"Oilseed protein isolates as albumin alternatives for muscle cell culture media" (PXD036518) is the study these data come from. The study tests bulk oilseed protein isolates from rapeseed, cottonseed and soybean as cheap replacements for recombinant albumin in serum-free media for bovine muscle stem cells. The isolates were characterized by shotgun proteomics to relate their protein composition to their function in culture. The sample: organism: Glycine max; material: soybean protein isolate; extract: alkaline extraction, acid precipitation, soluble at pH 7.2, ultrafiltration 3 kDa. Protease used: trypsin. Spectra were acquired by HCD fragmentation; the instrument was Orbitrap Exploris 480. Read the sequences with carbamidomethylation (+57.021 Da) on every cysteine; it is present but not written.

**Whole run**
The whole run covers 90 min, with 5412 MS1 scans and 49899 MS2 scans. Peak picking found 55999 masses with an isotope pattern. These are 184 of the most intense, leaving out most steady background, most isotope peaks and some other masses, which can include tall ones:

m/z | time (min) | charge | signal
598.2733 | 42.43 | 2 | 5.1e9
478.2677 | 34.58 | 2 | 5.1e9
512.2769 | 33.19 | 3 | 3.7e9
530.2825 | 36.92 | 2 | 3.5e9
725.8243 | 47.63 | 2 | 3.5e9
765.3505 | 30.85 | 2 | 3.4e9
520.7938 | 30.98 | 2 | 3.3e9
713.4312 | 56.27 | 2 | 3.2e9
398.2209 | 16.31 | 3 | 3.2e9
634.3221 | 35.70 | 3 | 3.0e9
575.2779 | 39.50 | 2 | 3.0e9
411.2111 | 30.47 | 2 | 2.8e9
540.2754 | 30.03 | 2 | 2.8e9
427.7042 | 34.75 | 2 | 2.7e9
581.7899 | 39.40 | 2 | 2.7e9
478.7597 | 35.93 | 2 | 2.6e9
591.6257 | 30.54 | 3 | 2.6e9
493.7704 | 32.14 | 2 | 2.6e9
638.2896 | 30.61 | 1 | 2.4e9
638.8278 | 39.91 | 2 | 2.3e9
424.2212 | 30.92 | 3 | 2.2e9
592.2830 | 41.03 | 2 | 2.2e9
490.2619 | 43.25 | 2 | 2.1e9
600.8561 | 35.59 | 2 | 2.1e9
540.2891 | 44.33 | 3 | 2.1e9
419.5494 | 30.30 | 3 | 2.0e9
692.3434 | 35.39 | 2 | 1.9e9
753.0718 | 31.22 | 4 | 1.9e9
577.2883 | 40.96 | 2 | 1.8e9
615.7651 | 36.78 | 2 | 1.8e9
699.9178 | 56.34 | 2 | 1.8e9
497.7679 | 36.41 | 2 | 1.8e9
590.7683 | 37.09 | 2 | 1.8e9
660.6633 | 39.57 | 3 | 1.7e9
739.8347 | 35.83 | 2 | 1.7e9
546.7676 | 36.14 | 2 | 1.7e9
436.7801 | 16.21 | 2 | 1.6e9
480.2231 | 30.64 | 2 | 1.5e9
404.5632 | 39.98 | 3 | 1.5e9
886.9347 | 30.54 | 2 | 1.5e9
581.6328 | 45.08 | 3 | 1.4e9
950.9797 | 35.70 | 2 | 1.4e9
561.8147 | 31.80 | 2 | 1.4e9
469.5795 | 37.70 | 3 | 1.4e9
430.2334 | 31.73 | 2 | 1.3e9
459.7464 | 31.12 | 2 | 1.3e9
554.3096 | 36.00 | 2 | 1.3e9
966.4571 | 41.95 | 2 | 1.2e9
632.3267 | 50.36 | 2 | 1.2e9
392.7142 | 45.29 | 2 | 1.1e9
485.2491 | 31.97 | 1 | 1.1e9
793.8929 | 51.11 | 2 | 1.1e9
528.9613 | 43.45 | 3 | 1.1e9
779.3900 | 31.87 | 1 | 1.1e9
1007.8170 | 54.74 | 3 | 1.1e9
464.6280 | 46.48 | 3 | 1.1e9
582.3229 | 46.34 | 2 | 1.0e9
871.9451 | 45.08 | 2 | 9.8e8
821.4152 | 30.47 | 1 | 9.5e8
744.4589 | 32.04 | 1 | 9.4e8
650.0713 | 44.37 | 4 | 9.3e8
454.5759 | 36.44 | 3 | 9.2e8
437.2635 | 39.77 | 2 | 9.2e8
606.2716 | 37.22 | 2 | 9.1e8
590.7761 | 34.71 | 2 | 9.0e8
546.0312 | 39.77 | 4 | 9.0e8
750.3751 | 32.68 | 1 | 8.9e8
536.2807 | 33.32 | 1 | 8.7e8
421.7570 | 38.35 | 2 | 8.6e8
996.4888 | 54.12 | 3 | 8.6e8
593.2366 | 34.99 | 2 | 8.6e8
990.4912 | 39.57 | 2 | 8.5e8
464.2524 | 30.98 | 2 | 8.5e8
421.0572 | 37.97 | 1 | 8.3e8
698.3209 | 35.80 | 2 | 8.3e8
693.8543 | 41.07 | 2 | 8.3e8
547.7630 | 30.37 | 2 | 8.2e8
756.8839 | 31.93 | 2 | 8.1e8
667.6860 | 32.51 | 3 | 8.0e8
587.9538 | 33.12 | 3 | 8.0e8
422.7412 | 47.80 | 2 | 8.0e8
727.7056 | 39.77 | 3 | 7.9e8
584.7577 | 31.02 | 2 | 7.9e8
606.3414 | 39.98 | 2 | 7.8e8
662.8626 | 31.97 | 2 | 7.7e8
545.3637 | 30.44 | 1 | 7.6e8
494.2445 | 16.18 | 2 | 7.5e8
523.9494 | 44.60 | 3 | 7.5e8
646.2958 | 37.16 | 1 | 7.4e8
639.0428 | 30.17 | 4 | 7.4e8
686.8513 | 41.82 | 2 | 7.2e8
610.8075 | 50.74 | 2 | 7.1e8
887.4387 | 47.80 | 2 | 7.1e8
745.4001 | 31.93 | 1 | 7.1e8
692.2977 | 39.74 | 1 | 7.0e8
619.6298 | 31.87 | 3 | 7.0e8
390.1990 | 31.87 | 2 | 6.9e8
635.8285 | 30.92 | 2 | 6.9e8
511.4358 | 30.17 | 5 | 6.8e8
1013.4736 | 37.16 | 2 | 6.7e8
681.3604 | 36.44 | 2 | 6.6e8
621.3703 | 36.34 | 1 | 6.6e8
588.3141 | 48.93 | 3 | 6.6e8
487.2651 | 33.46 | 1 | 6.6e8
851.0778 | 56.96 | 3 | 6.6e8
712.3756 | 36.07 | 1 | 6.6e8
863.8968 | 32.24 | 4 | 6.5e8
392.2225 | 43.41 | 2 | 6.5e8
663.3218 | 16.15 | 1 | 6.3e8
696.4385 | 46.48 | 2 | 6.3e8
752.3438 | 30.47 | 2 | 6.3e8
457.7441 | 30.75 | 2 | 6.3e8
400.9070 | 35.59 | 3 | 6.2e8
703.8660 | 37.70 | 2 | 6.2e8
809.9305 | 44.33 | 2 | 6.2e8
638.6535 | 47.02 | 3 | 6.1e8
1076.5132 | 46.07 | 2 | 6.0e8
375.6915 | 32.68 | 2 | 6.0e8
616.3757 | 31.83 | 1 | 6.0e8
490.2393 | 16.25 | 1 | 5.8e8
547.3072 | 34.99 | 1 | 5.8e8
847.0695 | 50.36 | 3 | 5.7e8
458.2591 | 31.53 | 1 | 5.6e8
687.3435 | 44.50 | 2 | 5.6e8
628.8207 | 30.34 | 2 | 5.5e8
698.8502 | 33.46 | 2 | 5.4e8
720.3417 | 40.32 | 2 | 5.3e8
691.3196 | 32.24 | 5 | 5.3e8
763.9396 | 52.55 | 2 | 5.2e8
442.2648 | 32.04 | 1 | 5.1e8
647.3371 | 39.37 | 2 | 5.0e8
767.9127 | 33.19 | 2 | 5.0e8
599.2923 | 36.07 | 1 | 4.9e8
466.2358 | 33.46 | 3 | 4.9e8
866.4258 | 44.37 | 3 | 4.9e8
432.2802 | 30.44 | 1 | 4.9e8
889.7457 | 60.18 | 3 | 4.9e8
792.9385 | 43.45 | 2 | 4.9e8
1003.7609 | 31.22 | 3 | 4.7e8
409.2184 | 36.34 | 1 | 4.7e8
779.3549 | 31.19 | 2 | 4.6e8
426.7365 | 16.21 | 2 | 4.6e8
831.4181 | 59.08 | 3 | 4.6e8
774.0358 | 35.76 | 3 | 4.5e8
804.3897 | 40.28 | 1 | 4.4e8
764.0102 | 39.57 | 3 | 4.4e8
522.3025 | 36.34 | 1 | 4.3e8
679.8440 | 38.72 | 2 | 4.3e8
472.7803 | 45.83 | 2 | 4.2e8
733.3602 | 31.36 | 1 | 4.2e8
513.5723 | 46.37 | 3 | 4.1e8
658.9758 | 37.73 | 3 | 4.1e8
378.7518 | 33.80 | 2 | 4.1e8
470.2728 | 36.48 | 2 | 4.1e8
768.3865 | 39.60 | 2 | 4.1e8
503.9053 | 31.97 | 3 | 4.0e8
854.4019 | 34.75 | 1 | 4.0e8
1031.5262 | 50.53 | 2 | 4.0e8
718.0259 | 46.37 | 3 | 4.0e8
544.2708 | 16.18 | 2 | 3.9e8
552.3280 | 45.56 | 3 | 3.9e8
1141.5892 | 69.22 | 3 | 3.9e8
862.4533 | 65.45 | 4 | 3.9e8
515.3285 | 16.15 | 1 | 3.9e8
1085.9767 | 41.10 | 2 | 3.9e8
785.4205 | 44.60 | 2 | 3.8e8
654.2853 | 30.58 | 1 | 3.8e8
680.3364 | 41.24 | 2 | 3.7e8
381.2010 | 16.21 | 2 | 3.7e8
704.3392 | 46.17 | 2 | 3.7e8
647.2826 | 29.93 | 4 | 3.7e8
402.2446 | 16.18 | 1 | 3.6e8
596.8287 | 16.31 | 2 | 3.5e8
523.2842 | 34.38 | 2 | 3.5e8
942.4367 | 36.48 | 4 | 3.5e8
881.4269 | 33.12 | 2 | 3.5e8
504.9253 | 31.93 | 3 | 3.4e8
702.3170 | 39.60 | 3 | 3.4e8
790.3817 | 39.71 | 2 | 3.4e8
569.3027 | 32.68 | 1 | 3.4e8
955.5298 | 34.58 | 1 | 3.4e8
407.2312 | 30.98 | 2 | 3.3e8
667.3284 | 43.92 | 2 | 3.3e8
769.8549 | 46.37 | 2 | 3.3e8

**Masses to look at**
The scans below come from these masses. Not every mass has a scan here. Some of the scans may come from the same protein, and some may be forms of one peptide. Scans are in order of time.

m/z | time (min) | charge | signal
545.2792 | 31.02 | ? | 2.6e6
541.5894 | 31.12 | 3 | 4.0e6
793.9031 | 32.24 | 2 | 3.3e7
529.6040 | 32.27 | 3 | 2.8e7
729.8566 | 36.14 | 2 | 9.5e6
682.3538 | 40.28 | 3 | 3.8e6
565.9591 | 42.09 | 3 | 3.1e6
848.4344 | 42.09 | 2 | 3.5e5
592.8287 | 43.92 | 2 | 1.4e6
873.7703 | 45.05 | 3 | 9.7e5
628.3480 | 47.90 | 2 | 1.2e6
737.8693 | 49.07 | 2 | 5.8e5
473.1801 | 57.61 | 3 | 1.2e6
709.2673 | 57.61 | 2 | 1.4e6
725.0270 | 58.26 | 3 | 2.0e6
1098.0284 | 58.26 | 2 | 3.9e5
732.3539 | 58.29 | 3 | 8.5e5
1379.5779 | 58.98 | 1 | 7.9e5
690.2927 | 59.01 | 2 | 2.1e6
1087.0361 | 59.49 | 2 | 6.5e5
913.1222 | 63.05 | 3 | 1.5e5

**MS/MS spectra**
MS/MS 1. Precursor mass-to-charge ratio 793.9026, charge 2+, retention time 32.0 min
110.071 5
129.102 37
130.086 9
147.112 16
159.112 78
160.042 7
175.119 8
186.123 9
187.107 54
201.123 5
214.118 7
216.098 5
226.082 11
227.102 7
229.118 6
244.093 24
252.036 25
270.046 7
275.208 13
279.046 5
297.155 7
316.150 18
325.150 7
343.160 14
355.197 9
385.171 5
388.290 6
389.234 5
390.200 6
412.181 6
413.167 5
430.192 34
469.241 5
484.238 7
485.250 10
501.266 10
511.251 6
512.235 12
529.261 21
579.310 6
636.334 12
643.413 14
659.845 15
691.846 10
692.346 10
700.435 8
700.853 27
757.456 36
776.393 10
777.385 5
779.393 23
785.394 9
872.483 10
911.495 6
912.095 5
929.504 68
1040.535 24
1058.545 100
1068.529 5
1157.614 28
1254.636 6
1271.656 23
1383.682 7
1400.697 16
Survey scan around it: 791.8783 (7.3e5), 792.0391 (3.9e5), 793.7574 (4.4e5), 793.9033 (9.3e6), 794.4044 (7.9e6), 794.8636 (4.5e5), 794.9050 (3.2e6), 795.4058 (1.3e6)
Candidates:
1) SVENVEGN[Deamidated]GGPGTIKK [99%]
Protein: Bet v I/Major latex protein domain-containing protein (LOC100527731, C6T588)
Annotation: 1058.545 y11 | 159.112 a2 | 929.504 y10 | 187.107 b2 | 129.102 y1-H2O | 757.456 y8 | 430.192 b4 | 1157.614 y12 | 700.853 y14²⁺ | 244.093 int. EN | 1040.535 y11-H2O | 1271.656 y13 | 529.261 b5 | 316.150 b3 | 1400.697 y14 | 147.112 y1 | 643.413 y6 | 343.160 int. VEN | 275.208 y2 | 636.334 y13²⁺ | 512.235 b5-NH3 | 226.082 int. EN-H2O | 691.846 y14-H2O²⁺ | 692.346 y14-NH3²⁺ | 501.266 a5 | 872.483 y9 | 186.123 int. NV-CO | 130.086 y1-NH3 | 785.394 prec-NH3²⁺ | 700.435 y7 | 325.150 int. VEN-H2O | 1383.682 y14-NH3 | 214.118 int. NV | 412.181 b4-H2O | 911.495 y10-H2O | 229.118 int. VE | 511.251 b5-H2O | 388.290 y3 | 579.310 y12²⁺ | 1254.636 y13-NH3 | 201.123 int. VE-CO | 413.167 b4-NH3 | 216.098 int. EN-CO

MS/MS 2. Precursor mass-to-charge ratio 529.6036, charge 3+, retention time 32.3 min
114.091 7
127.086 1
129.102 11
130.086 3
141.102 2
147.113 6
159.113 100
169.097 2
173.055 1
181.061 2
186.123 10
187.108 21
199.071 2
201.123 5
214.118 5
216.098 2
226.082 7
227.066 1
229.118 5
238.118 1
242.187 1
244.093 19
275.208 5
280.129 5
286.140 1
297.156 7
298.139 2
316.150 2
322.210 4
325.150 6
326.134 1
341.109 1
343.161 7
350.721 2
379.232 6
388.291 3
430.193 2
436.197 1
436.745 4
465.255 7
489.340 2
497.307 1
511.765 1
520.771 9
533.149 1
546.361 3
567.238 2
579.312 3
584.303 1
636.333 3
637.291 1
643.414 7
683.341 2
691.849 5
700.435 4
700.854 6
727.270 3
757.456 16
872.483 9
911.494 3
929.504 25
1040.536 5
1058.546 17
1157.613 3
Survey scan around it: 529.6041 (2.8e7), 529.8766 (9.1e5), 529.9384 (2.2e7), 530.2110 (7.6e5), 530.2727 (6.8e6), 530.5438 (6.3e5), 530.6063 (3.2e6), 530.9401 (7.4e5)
The same neutral mass as scan 1, in a different charge state and at about the same time. The peaks in common include that scan's y8, y9, y10, y11, y12, y12²⁺, y13²⁺ and y14²⁺.
Candidates:
1) SVENVEGN[Deamidated]GGPGTIKK [99%]
Protein: Bet v I/Major latex protein domain-containing protein (LOC100527731, C6T588)
Annotation: 159.113 a2 | 929.504 y10 | 187.108 b2 | 244.093 int. EN | 1058.546 y11 | 757.456 y8 | 129.102 y1-H2O | 186.123 int. NV-CO | 520.771 y11-H2O²⁺ | 872.483 y9 | 343.161 int. VEN | 226.082 int. EN-H2O | 643.414 y6 | 465.255 y10²⁺ | 700.854 y14²⁺ | 325.150 int. VEN-H2O | 379.232 y8²⁺ | 147.113 y1 | 275.208 y2 | 1040.536 y11-H2O | 214.118 int. NV | 229.118 int. VE | 691.849 y14-H2O²⁺ | 201.123 int. VE-CO | 436.745 y9²⁺ | 322.210 y6²⁺ | 700.435 y7 | 636.333 y13²⁺ | 579.312 y12²⁺ | 130.086 y1-NH3 | 911.494 y10-H2O | 1157.613 y12 | 388.291 y3 | 546.361 y5 | 316.150 b3 | 350.721 y7²⁺ | 430.193 b4 | 298.139 b3-H2O | 216.098 int. EN-CO | 169.097 b2-H2O | 489.340 y4 | 497.307 int. PGTIK | 242.187 int. IK | 173.055 int. GN[Deamidated] | 286.140 int. VEG

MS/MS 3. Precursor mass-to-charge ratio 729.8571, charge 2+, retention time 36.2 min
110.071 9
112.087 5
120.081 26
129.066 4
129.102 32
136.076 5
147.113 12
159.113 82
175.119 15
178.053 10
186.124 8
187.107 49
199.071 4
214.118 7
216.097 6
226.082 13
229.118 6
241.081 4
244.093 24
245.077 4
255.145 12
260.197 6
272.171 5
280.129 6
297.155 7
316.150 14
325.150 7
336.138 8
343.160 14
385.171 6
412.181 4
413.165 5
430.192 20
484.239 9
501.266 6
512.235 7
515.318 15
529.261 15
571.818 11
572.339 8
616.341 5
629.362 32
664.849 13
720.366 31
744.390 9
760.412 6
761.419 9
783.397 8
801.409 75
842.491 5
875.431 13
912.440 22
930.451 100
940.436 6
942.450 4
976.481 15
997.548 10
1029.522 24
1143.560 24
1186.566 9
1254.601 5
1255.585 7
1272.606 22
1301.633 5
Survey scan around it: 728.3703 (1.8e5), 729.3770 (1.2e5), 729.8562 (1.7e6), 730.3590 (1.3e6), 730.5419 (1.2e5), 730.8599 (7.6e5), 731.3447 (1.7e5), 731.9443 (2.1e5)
Against scan 2, this peptide measures about 128.09 Da lighter. The peaks in common include scan 2's b2, b3, b4 and y1. Shifted by that mass: that scan's y3 to 260.197 (y2 here), y6 to 515.318 (y5 here), y7 to 572.339 (y6 here), y8 to 629.362 (y7 here), y9 to 744.390 (y8 here).
Candidates:
1) SVENVEGN[Deamidated]GGPGTIK [99%]
Protein: Bet v I/Major latex protein domain-containing protein (LOC100527731, C6T588)
Annotation: 930.451 y10 | 159.113 a2 | 801.409 y9 | 187.107 b2 | 629.362 y7 | 129.102 y1-H2O | 244.093 int. EN | 1029.522 y11 | 1143.560 y12 | 912.440 y10-H2O | 1272.606 y13 | 430.192 b4 | 515.318 y5 | 529.261 b5 | 343.160 int. VEN | 316.150 b3 | 226.082 int. EN-H2O | 147.113 y1 | 744.390 y8 | 783.397 y9-H2O | 572.339 y6 | 186.124 int. NV-CO | 1255.585 y13-NH3 | 325.150 int. VEN-H2O | 512.235 b5-NH3 | 214.118 int. NV | 216.097 int. EN-CO | 501.266 a5 | 260.197 y2 | 229.118 int. VE | 413.165 b4-NH3 | 1254.601 y13-H2O | 412.181 b4-H2O

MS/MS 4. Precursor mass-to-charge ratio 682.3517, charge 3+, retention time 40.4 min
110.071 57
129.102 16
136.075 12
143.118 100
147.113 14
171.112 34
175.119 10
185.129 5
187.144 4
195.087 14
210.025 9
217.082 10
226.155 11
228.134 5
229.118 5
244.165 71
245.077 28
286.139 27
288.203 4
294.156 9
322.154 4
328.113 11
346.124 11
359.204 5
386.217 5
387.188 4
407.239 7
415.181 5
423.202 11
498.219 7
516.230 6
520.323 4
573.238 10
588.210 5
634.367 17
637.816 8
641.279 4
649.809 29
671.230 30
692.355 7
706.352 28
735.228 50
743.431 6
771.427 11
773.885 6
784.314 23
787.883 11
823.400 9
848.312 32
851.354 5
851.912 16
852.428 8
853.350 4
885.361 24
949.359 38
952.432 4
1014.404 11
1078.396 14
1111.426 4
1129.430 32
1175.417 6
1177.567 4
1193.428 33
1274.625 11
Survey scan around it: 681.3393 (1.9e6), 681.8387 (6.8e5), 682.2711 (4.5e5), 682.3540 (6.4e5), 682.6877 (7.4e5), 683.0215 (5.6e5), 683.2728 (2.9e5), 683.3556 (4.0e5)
Candidates:
1) HGVIINHPEGEDLYAGVPK [99%]
Protein: Vacuolar-processing enzyme (P49045)
Annotation: 244.165 y2 | 110.071 immonium H | 649.809 b12²⁺ | 706.352 b13²⁺ | 634.367 b6 | 129.102 y1-H2O | 851.912 b16²⁺ | 195.087 b2 | 147.113 y1 | 136.075 immonium Y | 771.427 b7 | 226.155 y2-H2O | 787.883 b14²⁺ | 1274.625 y12 | 294.156 b3 | 823.400 b15²⁺ | 637.816 y12²⁺ | 407.239 b4 | 743.431 a7 | 386.217 b7²⁺ | 415.181 int. GEDL | 228.134 int. AGV | 520.323 b5 | 641.279 int. PEGEDL | 1177.567 y11

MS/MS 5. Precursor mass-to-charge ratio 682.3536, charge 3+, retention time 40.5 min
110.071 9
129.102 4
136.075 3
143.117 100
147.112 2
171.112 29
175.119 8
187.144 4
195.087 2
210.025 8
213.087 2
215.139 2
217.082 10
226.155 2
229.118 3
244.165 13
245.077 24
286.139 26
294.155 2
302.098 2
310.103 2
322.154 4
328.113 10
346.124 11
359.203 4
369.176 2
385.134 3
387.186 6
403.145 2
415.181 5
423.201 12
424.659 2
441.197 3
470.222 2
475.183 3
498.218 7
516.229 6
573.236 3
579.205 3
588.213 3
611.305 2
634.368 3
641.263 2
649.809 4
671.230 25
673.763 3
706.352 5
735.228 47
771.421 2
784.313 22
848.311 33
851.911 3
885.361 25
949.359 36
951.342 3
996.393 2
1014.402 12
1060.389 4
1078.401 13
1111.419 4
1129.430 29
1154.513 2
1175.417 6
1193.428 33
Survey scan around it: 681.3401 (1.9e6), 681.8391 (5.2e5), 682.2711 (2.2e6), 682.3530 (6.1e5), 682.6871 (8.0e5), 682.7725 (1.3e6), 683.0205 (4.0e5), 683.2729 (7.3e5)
Same precursor as scan 4 and at about the same time. Recurring here: that scan's b3, b6, b7, b12²⁺, b13²⁺, b16²⁺, y1 and y2.
Candidates:
1) HGVIINHPEGEDLYAGVPK [90%]
Protein: Vacuolar-processing enzyme (P49045)
Annotation: 244.165 y2 | 110.071 immonium H | 706.352 b13²⁺ | 129.102 y1-H2O | 649.809 b12²⁺ | 851.911 b16²⁺ | 136.075 immonium Y | 634.368 b6 | 771.421 b7 | 147.112 y1 | 195.087 b2 | 294.155 b3 | 226.155 y2-H2O

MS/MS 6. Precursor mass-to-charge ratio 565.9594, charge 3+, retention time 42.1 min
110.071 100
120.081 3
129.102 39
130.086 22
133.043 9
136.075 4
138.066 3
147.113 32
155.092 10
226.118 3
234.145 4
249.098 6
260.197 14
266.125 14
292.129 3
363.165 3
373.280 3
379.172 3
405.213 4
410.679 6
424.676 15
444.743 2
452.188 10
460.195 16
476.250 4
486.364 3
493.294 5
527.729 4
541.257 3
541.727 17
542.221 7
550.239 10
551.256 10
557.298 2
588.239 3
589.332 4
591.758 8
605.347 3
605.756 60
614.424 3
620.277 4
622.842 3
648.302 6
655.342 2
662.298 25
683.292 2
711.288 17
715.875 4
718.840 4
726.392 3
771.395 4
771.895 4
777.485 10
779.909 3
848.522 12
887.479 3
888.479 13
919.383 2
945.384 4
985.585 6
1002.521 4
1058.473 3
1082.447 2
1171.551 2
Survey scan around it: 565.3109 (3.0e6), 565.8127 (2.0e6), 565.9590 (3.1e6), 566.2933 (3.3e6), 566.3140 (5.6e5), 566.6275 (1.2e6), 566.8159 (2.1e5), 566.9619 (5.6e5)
Candidates:
1) HQADVCHAYQLLIK [99%]
Protein: Vacuolar-processing enzyme (P49045)
Annotation: 110.071 immonium H | 605.756 b10²⁺ | 129.102 y1-H2O | 147.113 y1 | 662.298 b11²⁺ | 130.086 y1-NH3 | 711.288 b6 | 541.727 b9²⁺ | 460.195 b8²⁺ | 424.676 b7²⁺ | 266.125 b2 | 260.197 y2 | 848.522 y7 | 551.256 b5 | 777.485 y6 | 452.188 b4 | 133.043 immonium C(cam) | 249.098 b2-NH3 | 985.585 y8 | 493.294 y8²⁺ | 715.875 y12²⁺ | 771.895 y13-NH3²⁺ iso1 | 405.213 int. YQL | 718.840 b12²⁺ | 476.250 int. AYQL | 136.075 immonium Y | 771.395 y13-NH3²⁺ | 292.129 int. YQ | 363.165 int. AYQ | 779.909 y13²⁺ | 373.280 y3 | 622.842 y10²⁺ | 486.364 y4 | 614.424 y5 | 683.292 a6 | 919.383 b8 | 1082.447 b9

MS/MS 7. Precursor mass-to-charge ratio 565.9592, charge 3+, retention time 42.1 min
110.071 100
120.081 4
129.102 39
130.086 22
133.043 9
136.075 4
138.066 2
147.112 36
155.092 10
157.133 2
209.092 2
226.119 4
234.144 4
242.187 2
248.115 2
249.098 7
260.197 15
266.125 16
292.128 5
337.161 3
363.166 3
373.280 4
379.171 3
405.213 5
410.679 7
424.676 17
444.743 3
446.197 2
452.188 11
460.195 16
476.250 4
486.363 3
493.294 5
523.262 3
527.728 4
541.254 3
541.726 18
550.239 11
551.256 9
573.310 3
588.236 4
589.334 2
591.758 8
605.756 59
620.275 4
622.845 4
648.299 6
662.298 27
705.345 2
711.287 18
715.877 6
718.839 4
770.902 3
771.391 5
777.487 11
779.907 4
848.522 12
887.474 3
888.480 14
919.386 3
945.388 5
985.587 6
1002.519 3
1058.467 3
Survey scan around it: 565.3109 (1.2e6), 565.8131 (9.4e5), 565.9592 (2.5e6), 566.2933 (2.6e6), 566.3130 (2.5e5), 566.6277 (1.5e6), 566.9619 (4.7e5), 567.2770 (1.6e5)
Same precursor as scan 6 and at about the same time. Recurring here: scan 6's y4, y6, y7, y8, y8²⁺, y10²⁺, y12²⁺ and y13²⁺.
Candidates:
1) HQADVCHAYQLLIK [99%]
Protein: Vacuolar-processing enzyme (P49045)
Annotation: 110.071 immonium H | 605.756 b10²⁺ | 129.102 y1-H2O | 147.112 y1 | 662.298 b11²⁺ | 130.086 y1-NH3 | 541.726 b9²⁺ | 711.287 b6 | 424.676 b7²⁺ | 460.195 b8²⁺ | 266.125 b2 | 260.197 y2 | 848.522 y7 | 777.487 y6 | 452.188 b4 | 551.256 b5 | 133.043 immonium C(cam) | 249.098 b2-NH3 | 715.877 y12²⁺ | 985.587 y8 | 405.213 int. YQL | 493.294 y8²⁺ | 771.391 y13-NH3²⁺ | 292.128 int. YQ | 622.845 y10²⁺ | 373.280 y3 | 476.250 int. AYQL | 779.907 y13²⁺ | 718.839 b12²⁺ | 136.075 immonium Y | 573.310 y9²⁺ | 363.166 int. AYQ | 486.363 y4 | 523.262 a5 | 919.386 b8 | 770.902 y13-H2O²⁺ | 337.161 b3 | 248.115 b2-H2O | 242.187 y2-H2O

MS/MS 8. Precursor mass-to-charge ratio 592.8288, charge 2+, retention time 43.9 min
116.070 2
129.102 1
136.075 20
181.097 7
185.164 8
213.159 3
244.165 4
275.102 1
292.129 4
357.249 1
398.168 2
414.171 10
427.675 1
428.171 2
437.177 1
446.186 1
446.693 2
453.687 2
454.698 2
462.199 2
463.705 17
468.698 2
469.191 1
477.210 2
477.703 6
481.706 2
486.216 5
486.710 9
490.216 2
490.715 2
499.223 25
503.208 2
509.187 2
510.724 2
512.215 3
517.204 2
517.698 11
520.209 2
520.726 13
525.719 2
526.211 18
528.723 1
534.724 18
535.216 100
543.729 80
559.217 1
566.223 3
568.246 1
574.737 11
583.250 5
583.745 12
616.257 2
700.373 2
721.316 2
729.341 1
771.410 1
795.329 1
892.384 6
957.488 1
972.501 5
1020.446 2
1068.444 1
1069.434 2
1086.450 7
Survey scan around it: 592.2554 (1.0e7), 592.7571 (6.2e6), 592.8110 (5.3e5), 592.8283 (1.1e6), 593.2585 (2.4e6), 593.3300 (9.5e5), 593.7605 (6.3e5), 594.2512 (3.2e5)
Candidates:
1) LVTDADNVIPK [40%]
2) other [60%]
Protein: Bet v I/Major latex protein domain-containing protein (LOC100527731, C6T588), if the peptide is right
Annotation: 185.164 a2 | 972.501 y9 | 244.165 y2 | 213.159 b2 | 729.341 b7 | 129.102 y1-H2O | 357.249 y3

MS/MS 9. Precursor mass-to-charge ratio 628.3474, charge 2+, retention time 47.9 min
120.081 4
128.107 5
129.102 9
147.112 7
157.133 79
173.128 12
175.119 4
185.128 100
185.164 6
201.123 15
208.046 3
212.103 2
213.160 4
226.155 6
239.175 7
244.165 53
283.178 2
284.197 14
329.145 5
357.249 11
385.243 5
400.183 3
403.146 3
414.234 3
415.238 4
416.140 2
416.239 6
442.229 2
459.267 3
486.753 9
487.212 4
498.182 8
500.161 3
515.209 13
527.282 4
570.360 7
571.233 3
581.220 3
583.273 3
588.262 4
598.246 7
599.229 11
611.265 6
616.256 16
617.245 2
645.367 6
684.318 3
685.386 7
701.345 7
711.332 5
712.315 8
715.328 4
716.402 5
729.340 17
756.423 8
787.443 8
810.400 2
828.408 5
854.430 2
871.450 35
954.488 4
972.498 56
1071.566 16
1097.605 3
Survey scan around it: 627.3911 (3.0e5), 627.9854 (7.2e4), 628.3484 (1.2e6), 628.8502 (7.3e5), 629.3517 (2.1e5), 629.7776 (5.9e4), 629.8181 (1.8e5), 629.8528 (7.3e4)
Candidates:
1) ALVTDADNVIPK [99%]
Protein: Bet v I/Major latex protein domain-containing protein (LOC100527731, C6T588)
Annotation: 185.128 b2 | 157.133 a2 | 972.498 y9 | 244.165 y2 | 871.450 y8 | 1071.566 y10 | 201.123 int. VT | 284.197 b3 | 173.128 int. VT-CO | 357.249 y3 | 486.753 y9²⁺ | 129.102 y1-H2O | 756.423 y7 | 685.386 y6 | 570.360 y5 | 147.112 y1 | 226.155 y2-H2O | 185.164 int. LV-CO | 329.145 int. DNV | 385.243 b4 | 527.282 y10-H2O²⁺ | 954.488 y9-H2O | 213.160 int. LV | 403.146 int. TDAD | 400.183 int. ADNV | 416.140 int. DADN | 442.229 int. DNVI | 854.430 y8-NH3

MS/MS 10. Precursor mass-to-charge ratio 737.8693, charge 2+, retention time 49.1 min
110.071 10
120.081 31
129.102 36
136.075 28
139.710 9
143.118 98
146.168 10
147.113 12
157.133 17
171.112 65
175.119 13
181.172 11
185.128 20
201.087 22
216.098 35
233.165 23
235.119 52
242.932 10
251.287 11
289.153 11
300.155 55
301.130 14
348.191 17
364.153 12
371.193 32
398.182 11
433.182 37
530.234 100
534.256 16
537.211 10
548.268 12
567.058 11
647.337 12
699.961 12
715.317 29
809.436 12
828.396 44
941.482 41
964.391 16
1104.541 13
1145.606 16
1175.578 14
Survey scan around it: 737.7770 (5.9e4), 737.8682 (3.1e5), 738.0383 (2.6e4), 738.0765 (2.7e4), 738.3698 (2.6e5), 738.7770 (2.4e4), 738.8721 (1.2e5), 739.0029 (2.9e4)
Candidates:
1) AVEAYLLANPHYN [99%]
Protein: a variant or close relative of Bet v I/Major latex protein domain-containing protein (LOC100527731, C6T588)
Annotation: 530.234 y4 | 143.118 a2 | 171.112 b2 | 300.155 b3 | 235.119 int. PH | 828.396 y7 | 941.482 y8 | 433.182 y3 | 371.193 b4 | 715.317 y6 | 136.075 immonium Y | 201.087 int. EA | 185.128 int. LA | 157.133 int. LA-CO | 348.191 int. AYL | 534.256 b5 | 1175.578 y10 | 301.130 int. HY | 1104.541 y9 | 647.337 b6 | 398.182 int. PHY | 110.071 immonium H

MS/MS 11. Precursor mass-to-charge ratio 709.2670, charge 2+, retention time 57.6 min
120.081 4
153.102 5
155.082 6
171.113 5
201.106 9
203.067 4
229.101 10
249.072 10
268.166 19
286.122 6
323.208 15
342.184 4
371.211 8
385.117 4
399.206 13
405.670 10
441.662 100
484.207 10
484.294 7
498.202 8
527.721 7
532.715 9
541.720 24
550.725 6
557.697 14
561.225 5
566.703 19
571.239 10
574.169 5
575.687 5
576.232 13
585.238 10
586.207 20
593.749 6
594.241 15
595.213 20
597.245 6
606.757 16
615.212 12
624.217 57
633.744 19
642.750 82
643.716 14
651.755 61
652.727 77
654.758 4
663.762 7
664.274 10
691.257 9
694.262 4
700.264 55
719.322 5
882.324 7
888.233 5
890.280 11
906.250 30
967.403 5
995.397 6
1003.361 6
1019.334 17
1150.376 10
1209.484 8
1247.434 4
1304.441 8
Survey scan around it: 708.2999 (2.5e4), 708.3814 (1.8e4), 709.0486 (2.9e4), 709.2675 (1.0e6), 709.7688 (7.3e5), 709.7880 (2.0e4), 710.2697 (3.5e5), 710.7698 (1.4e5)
Candidates:
1) LGPMIGCDLSSDD with a calcium ion in place of two protons (+37.947 Da); the site is not settled [90%]
Protein: Napin-type 2S albumin 1 (LOC547892, Q9ZNZ4)
Annotation: 700.264 prec-H2O²⁺ | 906.250 y8 | 268.166 b3 | 1019.334 y9 | 399.206 b4 | 249.072 y2 | 1150.376 y10 | 371.211 a4 | 1304.441 y12 | 882.324 b8 | 995.397 b9 | 153.102 b2-H2O | 171.113 b2 | 888.233 y8-H2O | 967.403 a9 | 1247.434 y11

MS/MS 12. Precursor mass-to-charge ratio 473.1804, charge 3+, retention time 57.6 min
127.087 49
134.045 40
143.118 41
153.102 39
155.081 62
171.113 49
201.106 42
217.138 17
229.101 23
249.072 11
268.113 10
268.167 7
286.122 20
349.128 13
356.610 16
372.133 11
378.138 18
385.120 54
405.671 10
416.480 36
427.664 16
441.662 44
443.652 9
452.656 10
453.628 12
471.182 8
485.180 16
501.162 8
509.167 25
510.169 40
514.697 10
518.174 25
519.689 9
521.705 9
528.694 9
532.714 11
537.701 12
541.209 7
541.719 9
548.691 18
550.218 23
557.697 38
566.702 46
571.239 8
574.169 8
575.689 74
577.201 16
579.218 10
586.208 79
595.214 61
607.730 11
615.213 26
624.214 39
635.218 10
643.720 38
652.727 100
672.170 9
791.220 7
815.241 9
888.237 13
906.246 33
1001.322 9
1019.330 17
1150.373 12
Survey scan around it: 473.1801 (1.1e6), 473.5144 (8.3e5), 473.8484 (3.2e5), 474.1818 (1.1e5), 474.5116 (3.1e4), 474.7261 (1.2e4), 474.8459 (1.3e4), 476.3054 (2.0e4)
The same neutral mass as scan 11, at another charge and at about the same time. Shared peaks include that scan's b2, b3, y2, y8, y9 and y10.
Candidates:
1) LGPMIGCDLSSDD + a calcium ion in place of two protons (+37.947 Da) (site open) [90%]
Protein: Napin-type 2S albumin 1 (LOC547892, Q9ZNZ4)
Annotation: 171.113 b2 | 143.118 a2 | 134.045 y1 | 153.102 b2-H2O | 416.480 y11³⁺ | 906.246 y8 | 1019.330 y9 | 888.237 y8-H2O | 1150.373 y10 | 249.072 y2 | 1001.322 y9-H2O | 268.167 b3

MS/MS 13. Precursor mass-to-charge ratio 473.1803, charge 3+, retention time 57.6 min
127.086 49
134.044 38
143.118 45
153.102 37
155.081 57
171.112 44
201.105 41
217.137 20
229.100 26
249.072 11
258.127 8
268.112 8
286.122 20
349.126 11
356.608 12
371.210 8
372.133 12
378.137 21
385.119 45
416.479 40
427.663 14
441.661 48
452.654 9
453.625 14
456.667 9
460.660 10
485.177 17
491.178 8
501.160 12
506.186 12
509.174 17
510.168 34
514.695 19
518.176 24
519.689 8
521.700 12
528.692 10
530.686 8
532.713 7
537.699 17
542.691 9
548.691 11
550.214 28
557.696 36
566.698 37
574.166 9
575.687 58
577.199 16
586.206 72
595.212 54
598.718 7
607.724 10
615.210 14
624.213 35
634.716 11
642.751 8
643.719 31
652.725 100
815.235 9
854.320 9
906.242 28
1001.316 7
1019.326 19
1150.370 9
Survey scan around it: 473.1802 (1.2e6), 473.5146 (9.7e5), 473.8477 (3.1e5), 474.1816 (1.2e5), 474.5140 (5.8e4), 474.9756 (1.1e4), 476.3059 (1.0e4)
Same precursor as scan 12 and at about the same time. Recurring here: scan 12's b2, y1, y2, y8, y9, y10 and y11³⁺.
Candidates:
1) LGPMIGCDLSSDD, carrying a calcium ion in place of two protons (+37.947 Da) at an undetermined site [90%]
Protein: Napin-type 2S albumin 1 (LOC547892, Q9ZNZ4)
Annotation: 143.118 a2 | 171.112 b2 | 416.479 y11³⁺ | 134.044 y1 | 153.102 b2-H2O | 906.242 y8 | 1019.326 y9 | 249.072 y2 | 1150.370 y10 | 1001.316 y9-H2O

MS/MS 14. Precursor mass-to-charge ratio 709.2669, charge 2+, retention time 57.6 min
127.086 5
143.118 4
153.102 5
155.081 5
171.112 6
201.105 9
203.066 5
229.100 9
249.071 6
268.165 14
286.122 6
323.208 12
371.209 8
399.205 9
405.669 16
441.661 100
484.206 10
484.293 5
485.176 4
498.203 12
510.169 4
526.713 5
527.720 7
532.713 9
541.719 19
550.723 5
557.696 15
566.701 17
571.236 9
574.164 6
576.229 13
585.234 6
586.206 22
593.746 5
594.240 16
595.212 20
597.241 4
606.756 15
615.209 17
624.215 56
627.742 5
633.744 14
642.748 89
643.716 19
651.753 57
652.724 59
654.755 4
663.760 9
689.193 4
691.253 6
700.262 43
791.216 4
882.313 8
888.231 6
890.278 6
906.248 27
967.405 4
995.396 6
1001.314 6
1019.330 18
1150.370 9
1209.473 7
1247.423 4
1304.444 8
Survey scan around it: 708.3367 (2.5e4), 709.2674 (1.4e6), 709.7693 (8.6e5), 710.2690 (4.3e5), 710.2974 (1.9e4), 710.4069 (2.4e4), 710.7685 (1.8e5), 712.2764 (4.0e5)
The same neutral mass as scan 12, in a different charge state and at about the same time. Shared peaks include that scan's b2, b3, y2, y8, y9 and y10.
Candidates:
1) LGPMIGCDLSSDD and a calcium ion in place of two protons (+37.947 Da), position not fixed by the fragments [90%]
Protein: Napin-type 2S albumin 1 (LOC547892, Q9ZNZ4)
Annotation: 700.262 prec-H2O²⁺ | 906.248 y8 | 1019.330 y9 | 268.165 b3 | 399.205 b4 | 1150.370 y10 | 882.313 b8 | 371.209 a4 | 1304.444 y12 | 995.396 b9 | 171.112 b2 | 249.071 y2 | 888.231 y8-H2O | 1001.314 y9-H2O | 153.102 b2-H2O | 967.405 a9 | 1247.423 y11 | 689.193 y6 | 143.118 a2

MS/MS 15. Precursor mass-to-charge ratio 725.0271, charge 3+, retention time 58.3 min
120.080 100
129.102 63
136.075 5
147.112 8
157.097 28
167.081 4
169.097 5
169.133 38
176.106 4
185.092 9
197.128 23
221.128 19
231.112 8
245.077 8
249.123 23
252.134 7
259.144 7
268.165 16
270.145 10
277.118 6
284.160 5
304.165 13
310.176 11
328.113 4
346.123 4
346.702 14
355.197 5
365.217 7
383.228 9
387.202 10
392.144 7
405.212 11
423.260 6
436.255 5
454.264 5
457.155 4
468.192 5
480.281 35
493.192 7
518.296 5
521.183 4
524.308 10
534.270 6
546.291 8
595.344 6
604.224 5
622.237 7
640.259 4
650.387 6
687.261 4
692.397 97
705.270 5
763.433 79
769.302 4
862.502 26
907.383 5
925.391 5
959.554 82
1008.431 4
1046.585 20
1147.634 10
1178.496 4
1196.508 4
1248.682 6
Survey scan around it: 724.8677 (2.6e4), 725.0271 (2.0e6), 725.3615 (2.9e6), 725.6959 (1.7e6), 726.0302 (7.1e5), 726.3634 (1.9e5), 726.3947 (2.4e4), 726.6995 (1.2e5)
Candidates:
1) GVFTFEDETTSPVAPATLYK [99%]
Protein: Bet v I/Major latex protein domain-containing protein (LOC100527731, C6T588)
Annotation: 120.080 immonium F | 692.397 y6 | 959.554 y9 | 763.433 y7 | 129.102 a2 | 169.133 int. PV-CO | 480.281 y9²⁺ | 157.097 b2 | 862.502 y8 | 197.128 int. PV | 249.123 int. FT | 1046.585 y10 | 221.128 int. FT-CO | 268.165 int. PVA | 346.702 y6²⁺ | 304.165 b3 | 310.176 y2 | 405.212 b4 | 1147.634 y11 | 524.308 y4 | 387.202 b4-H2O | 270.145 int. PAT | 383.228 int. PATL | 185.092 int. SP | 147.112 y1 | 245.077 int. ED | 546.291 int. PATLY | 231.112 int. FT-H2O | 365.217 int. PVAP | 392.144 int. FED | 252.134 int. PAT-H2O | 493.192 int. TFED | 534.270 b5-H2O | 277.118 int. FE | 423.260 y3 | 595.344 y5 | 1248.682 y12 | 169.097 int. AP | 907.383 b8-H2O | 284.160 int. SPV | 136.075 immonium Y | 925.391 b8 | 436.255 int. PVAPA | 355.197 int. SPVA | 328.113 int. DET-H2O | 521.183 int. FEDE | 1008.431 b9-H2O | 167.081 int. SP-H2O | 346.123 int. DET | 1196.508 b11-H2O

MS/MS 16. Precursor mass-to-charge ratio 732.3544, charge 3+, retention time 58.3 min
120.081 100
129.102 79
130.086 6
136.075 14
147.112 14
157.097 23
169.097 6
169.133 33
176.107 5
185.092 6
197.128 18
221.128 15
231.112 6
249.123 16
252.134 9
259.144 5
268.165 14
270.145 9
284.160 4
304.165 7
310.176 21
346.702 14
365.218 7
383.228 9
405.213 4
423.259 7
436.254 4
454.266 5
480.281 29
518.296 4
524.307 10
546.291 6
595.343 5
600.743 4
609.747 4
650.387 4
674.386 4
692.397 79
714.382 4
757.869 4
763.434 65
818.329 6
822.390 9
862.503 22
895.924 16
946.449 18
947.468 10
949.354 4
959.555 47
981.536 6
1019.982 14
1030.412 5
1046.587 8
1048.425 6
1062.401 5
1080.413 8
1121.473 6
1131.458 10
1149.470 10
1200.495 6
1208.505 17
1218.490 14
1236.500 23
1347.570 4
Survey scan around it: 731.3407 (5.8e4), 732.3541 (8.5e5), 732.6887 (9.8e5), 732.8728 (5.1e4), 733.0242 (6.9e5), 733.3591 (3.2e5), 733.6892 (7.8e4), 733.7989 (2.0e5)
Relative to scan 15, this peptide measures about 21.98 Da heavier. Shared peaks include scan 15's y5, y6, y6²⁺, y7, y8, y9, y9²⁺ and y10.
Candidates:
1) GVFTFEDETTSPVAPATLYK, carrying a sodium ion in place of a proton (+21.982 Da) at an undetermined site [90%]
Protein: Bet v I/Major latex protein domain-containing protein (LOC100527731, C6T588)
Annotation: 120.081 immonium F | 129.102 a2 | 692.397 y6 | 763.434 y7 | 959.555 y9 | 169.133 int. PV-CO | 480.281 y9²⁺ | 157.097 b2 | 1236.500 b11 | 862.503 y8 | 310.176 y2 | 946.449 y17²⁺ | 197.128 int. PV | 1208.505 a11 | 249.123 int. FT | 895.924 y16²⁺ | 221.128 int. FT-CO | 147.112 y1 | 268.165 int. PVA | 136.075 immonium Y | 1218.490 b11-H2O | 1019.982 y18²⁺ | 346.702 y6²⁺ | 524.307 y4 | 1131.458 b10-H2O | 1149.470 b10 | 270.145 int. PAT | 822.390 y15²⁺ | 383.228 int. PATL | 252.134 int. PAT-H2O | 1046.587 y10 | 304.165 b3 | 365.218 int. PVAP | 423.259 y3 | 231.112 int. FT-H2O | 1048.425 b9 | 1121.473 a10 | 130.086 y1-NH3 | 546.291 int. PATLY | 185.092 int. SP | 169.097 int. AP | 1030.412 b9-H2O | 595.343 y5 | 436.254 int. PVAPA | 405.213 b4 | 674.386 y6-H2O | 757.869 y14²⁺ | 284.160 int. SPV

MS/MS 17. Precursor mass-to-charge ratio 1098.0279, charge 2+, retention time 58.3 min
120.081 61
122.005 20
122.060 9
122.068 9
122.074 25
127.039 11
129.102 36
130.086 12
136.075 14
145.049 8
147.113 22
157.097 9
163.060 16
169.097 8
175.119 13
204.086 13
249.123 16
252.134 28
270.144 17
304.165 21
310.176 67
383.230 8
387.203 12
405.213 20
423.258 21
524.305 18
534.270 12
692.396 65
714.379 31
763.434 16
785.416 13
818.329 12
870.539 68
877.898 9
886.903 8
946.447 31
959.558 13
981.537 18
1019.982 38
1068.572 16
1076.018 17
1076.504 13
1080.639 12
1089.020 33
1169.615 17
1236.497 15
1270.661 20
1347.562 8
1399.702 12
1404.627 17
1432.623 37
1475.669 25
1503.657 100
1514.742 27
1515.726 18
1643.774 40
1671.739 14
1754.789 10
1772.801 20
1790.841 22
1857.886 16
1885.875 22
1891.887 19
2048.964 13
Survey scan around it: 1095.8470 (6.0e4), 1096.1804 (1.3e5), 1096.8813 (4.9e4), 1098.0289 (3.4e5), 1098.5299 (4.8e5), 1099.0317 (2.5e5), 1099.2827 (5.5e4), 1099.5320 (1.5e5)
Candidates: none found

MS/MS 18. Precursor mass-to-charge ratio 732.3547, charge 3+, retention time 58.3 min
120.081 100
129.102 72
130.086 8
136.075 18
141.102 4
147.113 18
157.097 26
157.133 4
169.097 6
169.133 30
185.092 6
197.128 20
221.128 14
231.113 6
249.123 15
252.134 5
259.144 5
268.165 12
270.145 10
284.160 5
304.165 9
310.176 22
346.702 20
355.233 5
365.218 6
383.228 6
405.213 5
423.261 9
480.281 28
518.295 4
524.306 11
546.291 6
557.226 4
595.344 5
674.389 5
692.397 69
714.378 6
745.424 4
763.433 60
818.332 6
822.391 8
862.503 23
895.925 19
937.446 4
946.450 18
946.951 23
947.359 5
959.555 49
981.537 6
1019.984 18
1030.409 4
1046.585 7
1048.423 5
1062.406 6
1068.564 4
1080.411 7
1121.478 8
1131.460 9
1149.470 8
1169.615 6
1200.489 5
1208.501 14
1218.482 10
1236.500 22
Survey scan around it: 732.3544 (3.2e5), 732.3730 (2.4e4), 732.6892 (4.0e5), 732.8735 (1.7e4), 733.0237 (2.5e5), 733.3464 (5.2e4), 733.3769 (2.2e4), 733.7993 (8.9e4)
The same precursor as scan 16 and at about the same time. A modification may sit on another residue here, which would move the fragments between the two sites. The peaks in common include scan 16's y8, y9, y9²⁺, y10, y15²⁺, y16²⁺, y17²⁺ and y18²⁺.
Candidates:
1) GVFTFEDETTSPVAPATLYK + a sodium ion in place of a proton (+21.982 Da) (site open) [90%]
Protein: Bet v I/Major latex protein domain-containing protein (LOC100527731, C6T588)
Annotation: 120.081 immonium F | 129.102 a2 | 692.397 y6 | 763.433 y7 | 959.555 y9 | 169.133 int. PV-CO | 480.281 y9²⁺ | 157.097 b2 | 862.503 y8 | 946.951 y17²⁺ iso1 | 1236.500 b11 | 310.176 y2 | 346.702 y6²⁺ | 197.128 int. PV | 895.925 y16²⁺ | 147.113 y1 | 1019.984 y18²⁺ | 136.075 immonium Y | 946.450 y17²⁺ | 249.123 int. FT | 221.128 int. FT-CO | 1208.501 a11 | 268.165 int. PVA | 524.306 y4 | 1218.482 b11-H2O | 270.145 int. PAT | 304.165 b3 | 423.261 y3 | 1131.460 b10-H2O | 1121.478 a10 | 130.086 y1-NH3 | 822.391 y15²⁺ | 1149.470 b10 | 1046.585 y10 | 818.332 b7 | 383.228 int. PATL | 185.092 int. SP | 169.097 int. AP | 231.113 int. FT-H2O | 546.291 int. PATLY | 365.218 int. PVAP | 405.213 b4 | 1048.423 b9 | 252.134 int. PAT-H2O | 595.344 y5 | 674.389 y6-H2O | 284.160 int. SPV | 745.424 y7-H2O | 1030.409 b9-H2O | 141.102 int. AP-CO | 937.446 y17-H2O²⁺

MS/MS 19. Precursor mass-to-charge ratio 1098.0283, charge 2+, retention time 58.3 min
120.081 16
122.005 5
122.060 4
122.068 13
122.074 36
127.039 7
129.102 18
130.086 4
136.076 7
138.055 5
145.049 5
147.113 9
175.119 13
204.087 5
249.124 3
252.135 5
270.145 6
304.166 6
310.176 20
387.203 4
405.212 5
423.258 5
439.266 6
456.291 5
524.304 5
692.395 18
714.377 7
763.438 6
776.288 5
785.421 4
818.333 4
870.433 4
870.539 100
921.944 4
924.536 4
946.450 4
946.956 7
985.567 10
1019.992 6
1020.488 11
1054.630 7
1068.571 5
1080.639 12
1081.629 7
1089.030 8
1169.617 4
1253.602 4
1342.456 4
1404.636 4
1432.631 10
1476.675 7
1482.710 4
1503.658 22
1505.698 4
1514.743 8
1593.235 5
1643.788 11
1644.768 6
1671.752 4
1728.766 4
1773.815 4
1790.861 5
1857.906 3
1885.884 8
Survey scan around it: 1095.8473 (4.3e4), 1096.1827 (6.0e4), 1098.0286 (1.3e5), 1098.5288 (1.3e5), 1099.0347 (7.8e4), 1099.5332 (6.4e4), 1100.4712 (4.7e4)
Same neutral mass and time as scan 16, whose b4, y2, y3, y4, y6, y7, y17²⁺ and y18²⁺ are here too. So it is probably the same peptide, although on its own this scan gives no match.
Candidates: unassigned

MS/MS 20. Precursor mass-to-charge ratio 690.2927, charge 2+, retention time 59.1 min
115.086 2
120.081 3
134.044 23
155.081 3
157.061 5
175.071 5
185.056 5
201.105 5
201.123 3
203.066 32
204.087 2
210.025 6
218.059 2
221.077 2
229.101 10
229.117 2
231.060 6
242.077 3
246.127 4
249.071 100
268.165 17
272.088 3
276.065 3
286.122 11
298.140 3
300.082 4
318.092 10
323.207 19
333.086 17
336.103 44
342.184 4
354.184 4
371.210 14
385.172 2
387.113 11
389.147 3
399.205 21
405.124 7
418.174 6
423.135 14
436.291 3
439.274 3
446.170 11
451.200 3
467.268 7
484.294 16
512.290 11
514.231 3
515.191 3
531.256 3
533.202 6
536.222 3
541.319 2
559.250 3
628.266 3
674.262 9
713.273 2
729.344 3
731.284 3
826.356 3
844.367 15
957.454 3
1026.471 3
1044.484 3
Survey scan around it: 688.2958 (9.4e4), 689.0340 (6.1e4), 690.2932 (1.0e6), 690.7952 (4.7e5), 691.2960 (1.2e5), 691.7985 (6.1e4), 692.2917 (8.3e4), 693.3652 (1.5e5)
Compared with scan 14, the neutral mass is about 37.95 Da lighter. Shared peaks include scan 14's b3, b4 and y2. Moved by the same mass: that scan's b8 to 844.367, b9 to 957.454.
Candidates:
1) LGPMIGCDLSSDD [99%]
Protein: Napin-type 2S albumin 1 (LOC547892, Q9ZNZ4)
Annotation: 249.071 y2 | 336.103 y3 | 203.066 int. SD | 134.044 y1 | 399.205 b4 | 333.086 int. GCD | 268.165 b3 | 484.294 a5 | 844.367 b8 | 423.135 y4 | 371.210 a4 | 512.290 b5 | 446.170 int. IGCD | 286.122 int. GPM | 318.092 y3-H2O | 229.101 int. PM | 674.262 int. PMIGCD | 405.124 y4-H2O | 231.060 y2-H2O | 175.071 int. SS | 185.056 int. SD-H2O | 157.061 int. SS-H2O | 201.105 int. PM-CO | 342.184 int. PMI | 155.081 int. GP | 276.065 int. CD | 729.344 b7 | 536.222 y5 | 957.454 b9 | 1026.471 b10-H2O | 389.147 int. CDL | 201.123 int. LS | 826.356 b8-H2O | 1044.484 b10 | 218.059 int. GC | 229.117 int. DL

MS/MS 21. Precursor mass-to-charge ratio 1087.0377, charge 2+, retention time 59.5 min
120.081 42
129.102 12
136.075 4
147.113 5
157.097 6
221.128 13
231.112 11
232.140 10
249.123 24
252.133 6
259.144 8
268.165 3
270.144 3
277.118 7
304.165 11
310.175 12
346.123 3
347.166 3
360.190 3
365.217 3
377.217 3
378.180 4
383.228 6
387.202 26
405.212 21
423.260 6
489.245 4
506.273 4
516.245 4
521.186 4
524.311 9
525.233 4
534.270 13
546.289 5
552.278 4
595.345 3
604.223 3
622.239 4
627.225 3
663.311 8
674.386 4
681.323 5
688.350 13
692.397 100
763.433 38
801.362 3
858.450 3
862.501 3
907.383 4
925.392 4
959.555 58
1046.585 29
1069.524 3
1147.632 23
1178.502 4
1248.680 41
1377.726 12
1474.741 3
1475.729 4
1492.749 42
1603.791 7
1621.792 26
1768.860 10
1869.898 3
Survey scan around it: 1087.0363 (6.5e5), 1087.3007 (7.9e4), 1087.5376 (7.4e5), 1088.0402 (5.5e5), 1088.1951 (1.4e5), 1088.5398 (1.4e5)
The same neutral mass as scan 15, at another charge. Shared peaks include that scan's y5, y6, y7, y8, y9, y10, y11 and y12.
Candidates:
1) GVFTFEDETTSPVAPATLYK [99%]
Protein: Bet v I/Major latex protein domain-containing protein (LOC100527731, C6T588)
Annotation: 692.397 y6 | 959.555 y9 | 1492.749 y14 | 120.081 immonium F | 1248.680 y12 | 763.433 y7 | 1046.585 y10 | 387.202 b4-H2O | 1621.792 y15 | 249.123 int. FT | 1147.632 y11 | 405.212 b4 | 221.128 int. FT-CO | 534.270 b5-H2O | 310.175 y2 | 129.102 a2 | 1377.726 y13 | 231.112 int. FT-H2O | 304.165 b3 | 1768.860 y16 | 524.311 y4 | 663.311 b6-H2O | 277.118 int. FE | 1603.791 y15-H2O | 423.260 y3 | 383.228 int. PATL | 157.097 b2 | 252.133 int. PAT-H2O | 147.113 y1 | 546.289 int. PATLY | 681.323 b6 | 674.386 y6-H2O | 521.186 int. FEDE | 1475.729 y14-NH3 | 925.392 b8 | 552.278 b5 | 136.075 immonium Y | 525.233 int. FTFE | 907.383 b8-H2O | 1474.741 y14-H2O | 270.144 int. PAT | 346.123 int. DET | 595.345 y5 | 365.217 int. PVAP | 268.165 int. PVA | 377.217 a4 | 862.501 y8 | 1869.898 y17

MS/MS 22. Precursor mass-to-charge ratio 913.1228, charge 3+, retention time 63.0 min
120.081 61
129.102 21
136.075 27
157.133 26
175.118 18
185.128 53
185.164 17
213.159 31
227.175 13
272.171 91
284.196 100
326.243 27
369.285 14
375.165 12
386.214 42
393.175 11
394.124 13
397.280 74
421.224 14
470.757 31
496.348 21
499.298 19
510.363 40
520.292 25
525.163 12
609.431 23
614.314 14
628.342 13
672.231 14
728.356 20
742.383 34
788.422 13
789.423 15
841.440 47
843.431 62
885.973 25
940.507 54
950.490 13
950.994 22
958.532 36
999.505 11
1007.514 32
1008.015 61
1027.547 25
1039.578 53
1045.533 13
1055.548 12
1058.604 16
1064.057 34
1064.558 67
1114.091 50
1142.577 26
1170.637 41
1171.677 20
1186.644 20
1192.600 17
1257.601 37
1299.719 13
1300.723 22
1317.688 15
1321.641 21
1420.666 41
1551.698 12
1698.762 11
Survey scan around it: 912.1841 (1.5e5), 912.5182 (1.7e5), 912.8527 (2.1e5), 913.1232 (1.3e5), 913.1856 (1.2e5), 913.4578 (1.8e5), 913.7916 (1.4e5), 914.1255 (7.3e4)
Candidates:
1) GGLKEENIVVFMYDDIATNELNPR [99%]
Protein: Vacuolar-processing enzyme (P49045)
Annotation: 272.171 y2 | 843.431 y7 | 120.081 immonium F | 940.507 b9 | 1039.578 b10 | 185.128 int. IA | 841.440 b8 | 386.214 y3 | 1420.666 y12 | 1257.601 y11 | 742.383 y6 | 470.757 b9²⁺ | 213.159 int. IV | 136.075 immonium Y | 1142.577 y10 | 157.133 int. IA-CO | 520.292 b10²⁺ | 1027.547 y9 | 728.356 b7 | 1186.644 b11 | 499.298 y4 | 175.118 y1 | 185.164 int. IV-CO | 1317.688 b12 | 421.224 b8²⁺ | 614.314 b6 | 394.124 int. YDD | 628.342 y5 | 525.163 int. MYDD | 1551.698 y13 | 1698.762 y14

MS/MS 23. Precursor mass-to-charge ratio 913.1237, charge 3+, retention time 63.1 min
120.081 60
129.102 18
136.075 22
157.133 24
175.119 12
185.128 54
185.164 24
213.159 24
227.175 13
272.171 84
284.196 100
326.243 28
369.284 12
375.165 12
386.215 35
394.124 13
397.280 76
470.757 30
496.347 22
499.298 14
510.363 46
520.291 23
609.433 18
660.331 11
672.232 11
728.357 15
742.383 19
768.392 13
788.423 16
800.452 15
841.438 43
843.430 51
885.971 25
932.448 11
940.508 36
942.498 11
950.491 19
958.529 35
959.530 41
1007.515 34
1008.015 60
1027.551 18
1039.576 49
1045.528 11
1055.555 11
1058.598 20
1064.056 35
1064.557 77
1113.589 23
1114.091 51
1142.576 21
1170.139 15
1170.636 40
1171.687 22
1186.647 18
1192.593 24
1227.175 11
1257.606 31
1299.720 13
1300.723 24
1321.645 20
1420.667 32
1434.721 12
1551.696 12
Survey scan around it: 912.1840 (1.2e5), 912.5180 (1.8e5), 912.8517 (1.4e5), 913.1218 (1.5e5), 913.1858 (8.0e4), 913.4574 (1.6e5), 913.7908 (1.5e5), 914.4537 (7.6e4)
Same precursor as scan 22 and at about the same time. Recurring here: that scan's y4, y6, y7, y9, y10, y11, y12 and y13.
Candidates:
1) GGLKEENIVVFMYDDIATNELNPR [99%]
Protein: Vacuolar-processing enzyme (P49045)
Annotation: 272.171 y2 | 120.081 immonium F | 843.430 y7 | 1039.576 b10 | 841.438 b8 | 940.508 b9 | 386.215 y3 | 1420.667 y12 | 1257.606 y11 | 470.757 b9²⁺ | 520.291 b10²⁺ | 136.075 immonium Y | 1142.576 y10 | 742.383 y6 | 1027.551 y9 | 1186.647 b11 | 728.357 b7 | 499.298 y4 | 394.124 int. YDD | 1551.696 y13 | 175.119 y1

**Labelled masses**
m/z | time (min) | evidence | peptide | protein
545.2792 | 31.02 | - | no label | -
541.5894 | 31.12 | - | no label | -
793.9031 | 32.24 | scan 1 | SVENVEGN[Deamidated]GGPGTIKK | Bet v I/Major latex protein domain-containing protein (C6T588)
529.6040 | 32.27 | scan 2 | SVENVEGN[Deamidated]GGPGTIKK | Bet v I/Major latex protein domain-containing protein (C6T588)
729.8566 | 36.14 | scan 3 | SVENVEGN[Deamidated]GGPGTIK | Bet v I/Major latex protein domain-containing protein (C6T588)
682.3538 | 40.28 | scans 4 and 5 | HGVIINHPEGEDLYAGVPK | Vacuolar-processing enzyme (P49045)
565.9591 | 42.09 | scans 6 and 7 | HQADVCHAYQLLIK | Vacuolar-processing enzyme (P49045)
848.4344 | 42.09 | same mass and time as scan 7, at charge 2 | HQADVCHAYQLLIK | Vacuolar-processing enzyme (P49045)
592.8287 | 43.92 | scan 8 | LVTDADNVIPK (only a guess) | Bet v I/Major latex protein domain-containing protein (C6T588), if the peptide is right
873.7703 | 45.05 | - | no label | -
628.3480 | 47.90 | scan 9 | ALVTDADNVIPK | Bet v I/Major latex protein domain-containing protein (C6T588)
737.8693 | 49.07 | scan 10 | AVEAYLLANPHYN | a variant or close relative of Bet v I/Major latex protein domain-containing protein (C6T588)
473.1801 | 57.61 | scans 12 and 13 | LGPMIGCDLSSDD and a calcium ion in place of two protons (+37.947 Da), position not fixed by the fragments | Napin-type 2S albumin 1 (Q9ZNZ4)
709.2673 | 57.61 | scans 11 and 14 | LGPMIGCDLSSDD plus a calcium ion in place of two protons (+37.947 Da), site not determined | Napin-type 2S albumin 1 (Q9ZNZ4)
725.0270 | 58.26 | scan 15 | GVFTFEDETTSPVAPATLYK | Bet v I/Major latex protein domain-containing protein (C6T588)
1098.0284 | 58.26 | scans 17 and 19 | no label | -
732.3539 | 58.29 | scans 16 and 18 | GVFTFEDETTSPVAPATLYK plus a sodium ion in place of a proton (+21.982 Da), site not determined | Bet v I/Major latex protein domain-containing protein (C6T588)
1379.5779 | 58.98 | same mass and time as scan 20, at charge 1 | LGPMIGCDLSSDD | Napin-type 2S albumin 1 (Q9ZNZ4)
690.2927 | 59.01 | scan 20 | LGPMIGCDLSSDD | Napin-type 2S albumin 1 (Q9ZNZ4)
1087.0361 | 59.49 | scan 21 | GVFTFEDETTSPVAPATLYK | Bet v I/Major latex protein domain-containing protein (C6T588)
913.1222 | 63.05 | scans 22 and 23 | GGLKEENIVVFMYDDIATNELNPR | Vacuolar-processing enzyme (P49045)

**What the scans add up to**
- Scans 1, 2, 3, 9, 10, 15, 16, 18 and 21: 5 peptides of Bet v I/Major latex protein domain-containing protein (LOC100527731, C6T588) or of its close relatives. Scan 8 may belong here too.
- Scans 4, 5, 6, 7, 22 and 23: 3 peptides of Vacuolar-processing enzyme (P49045). These scans cover residues 76-132 of its 495 residues.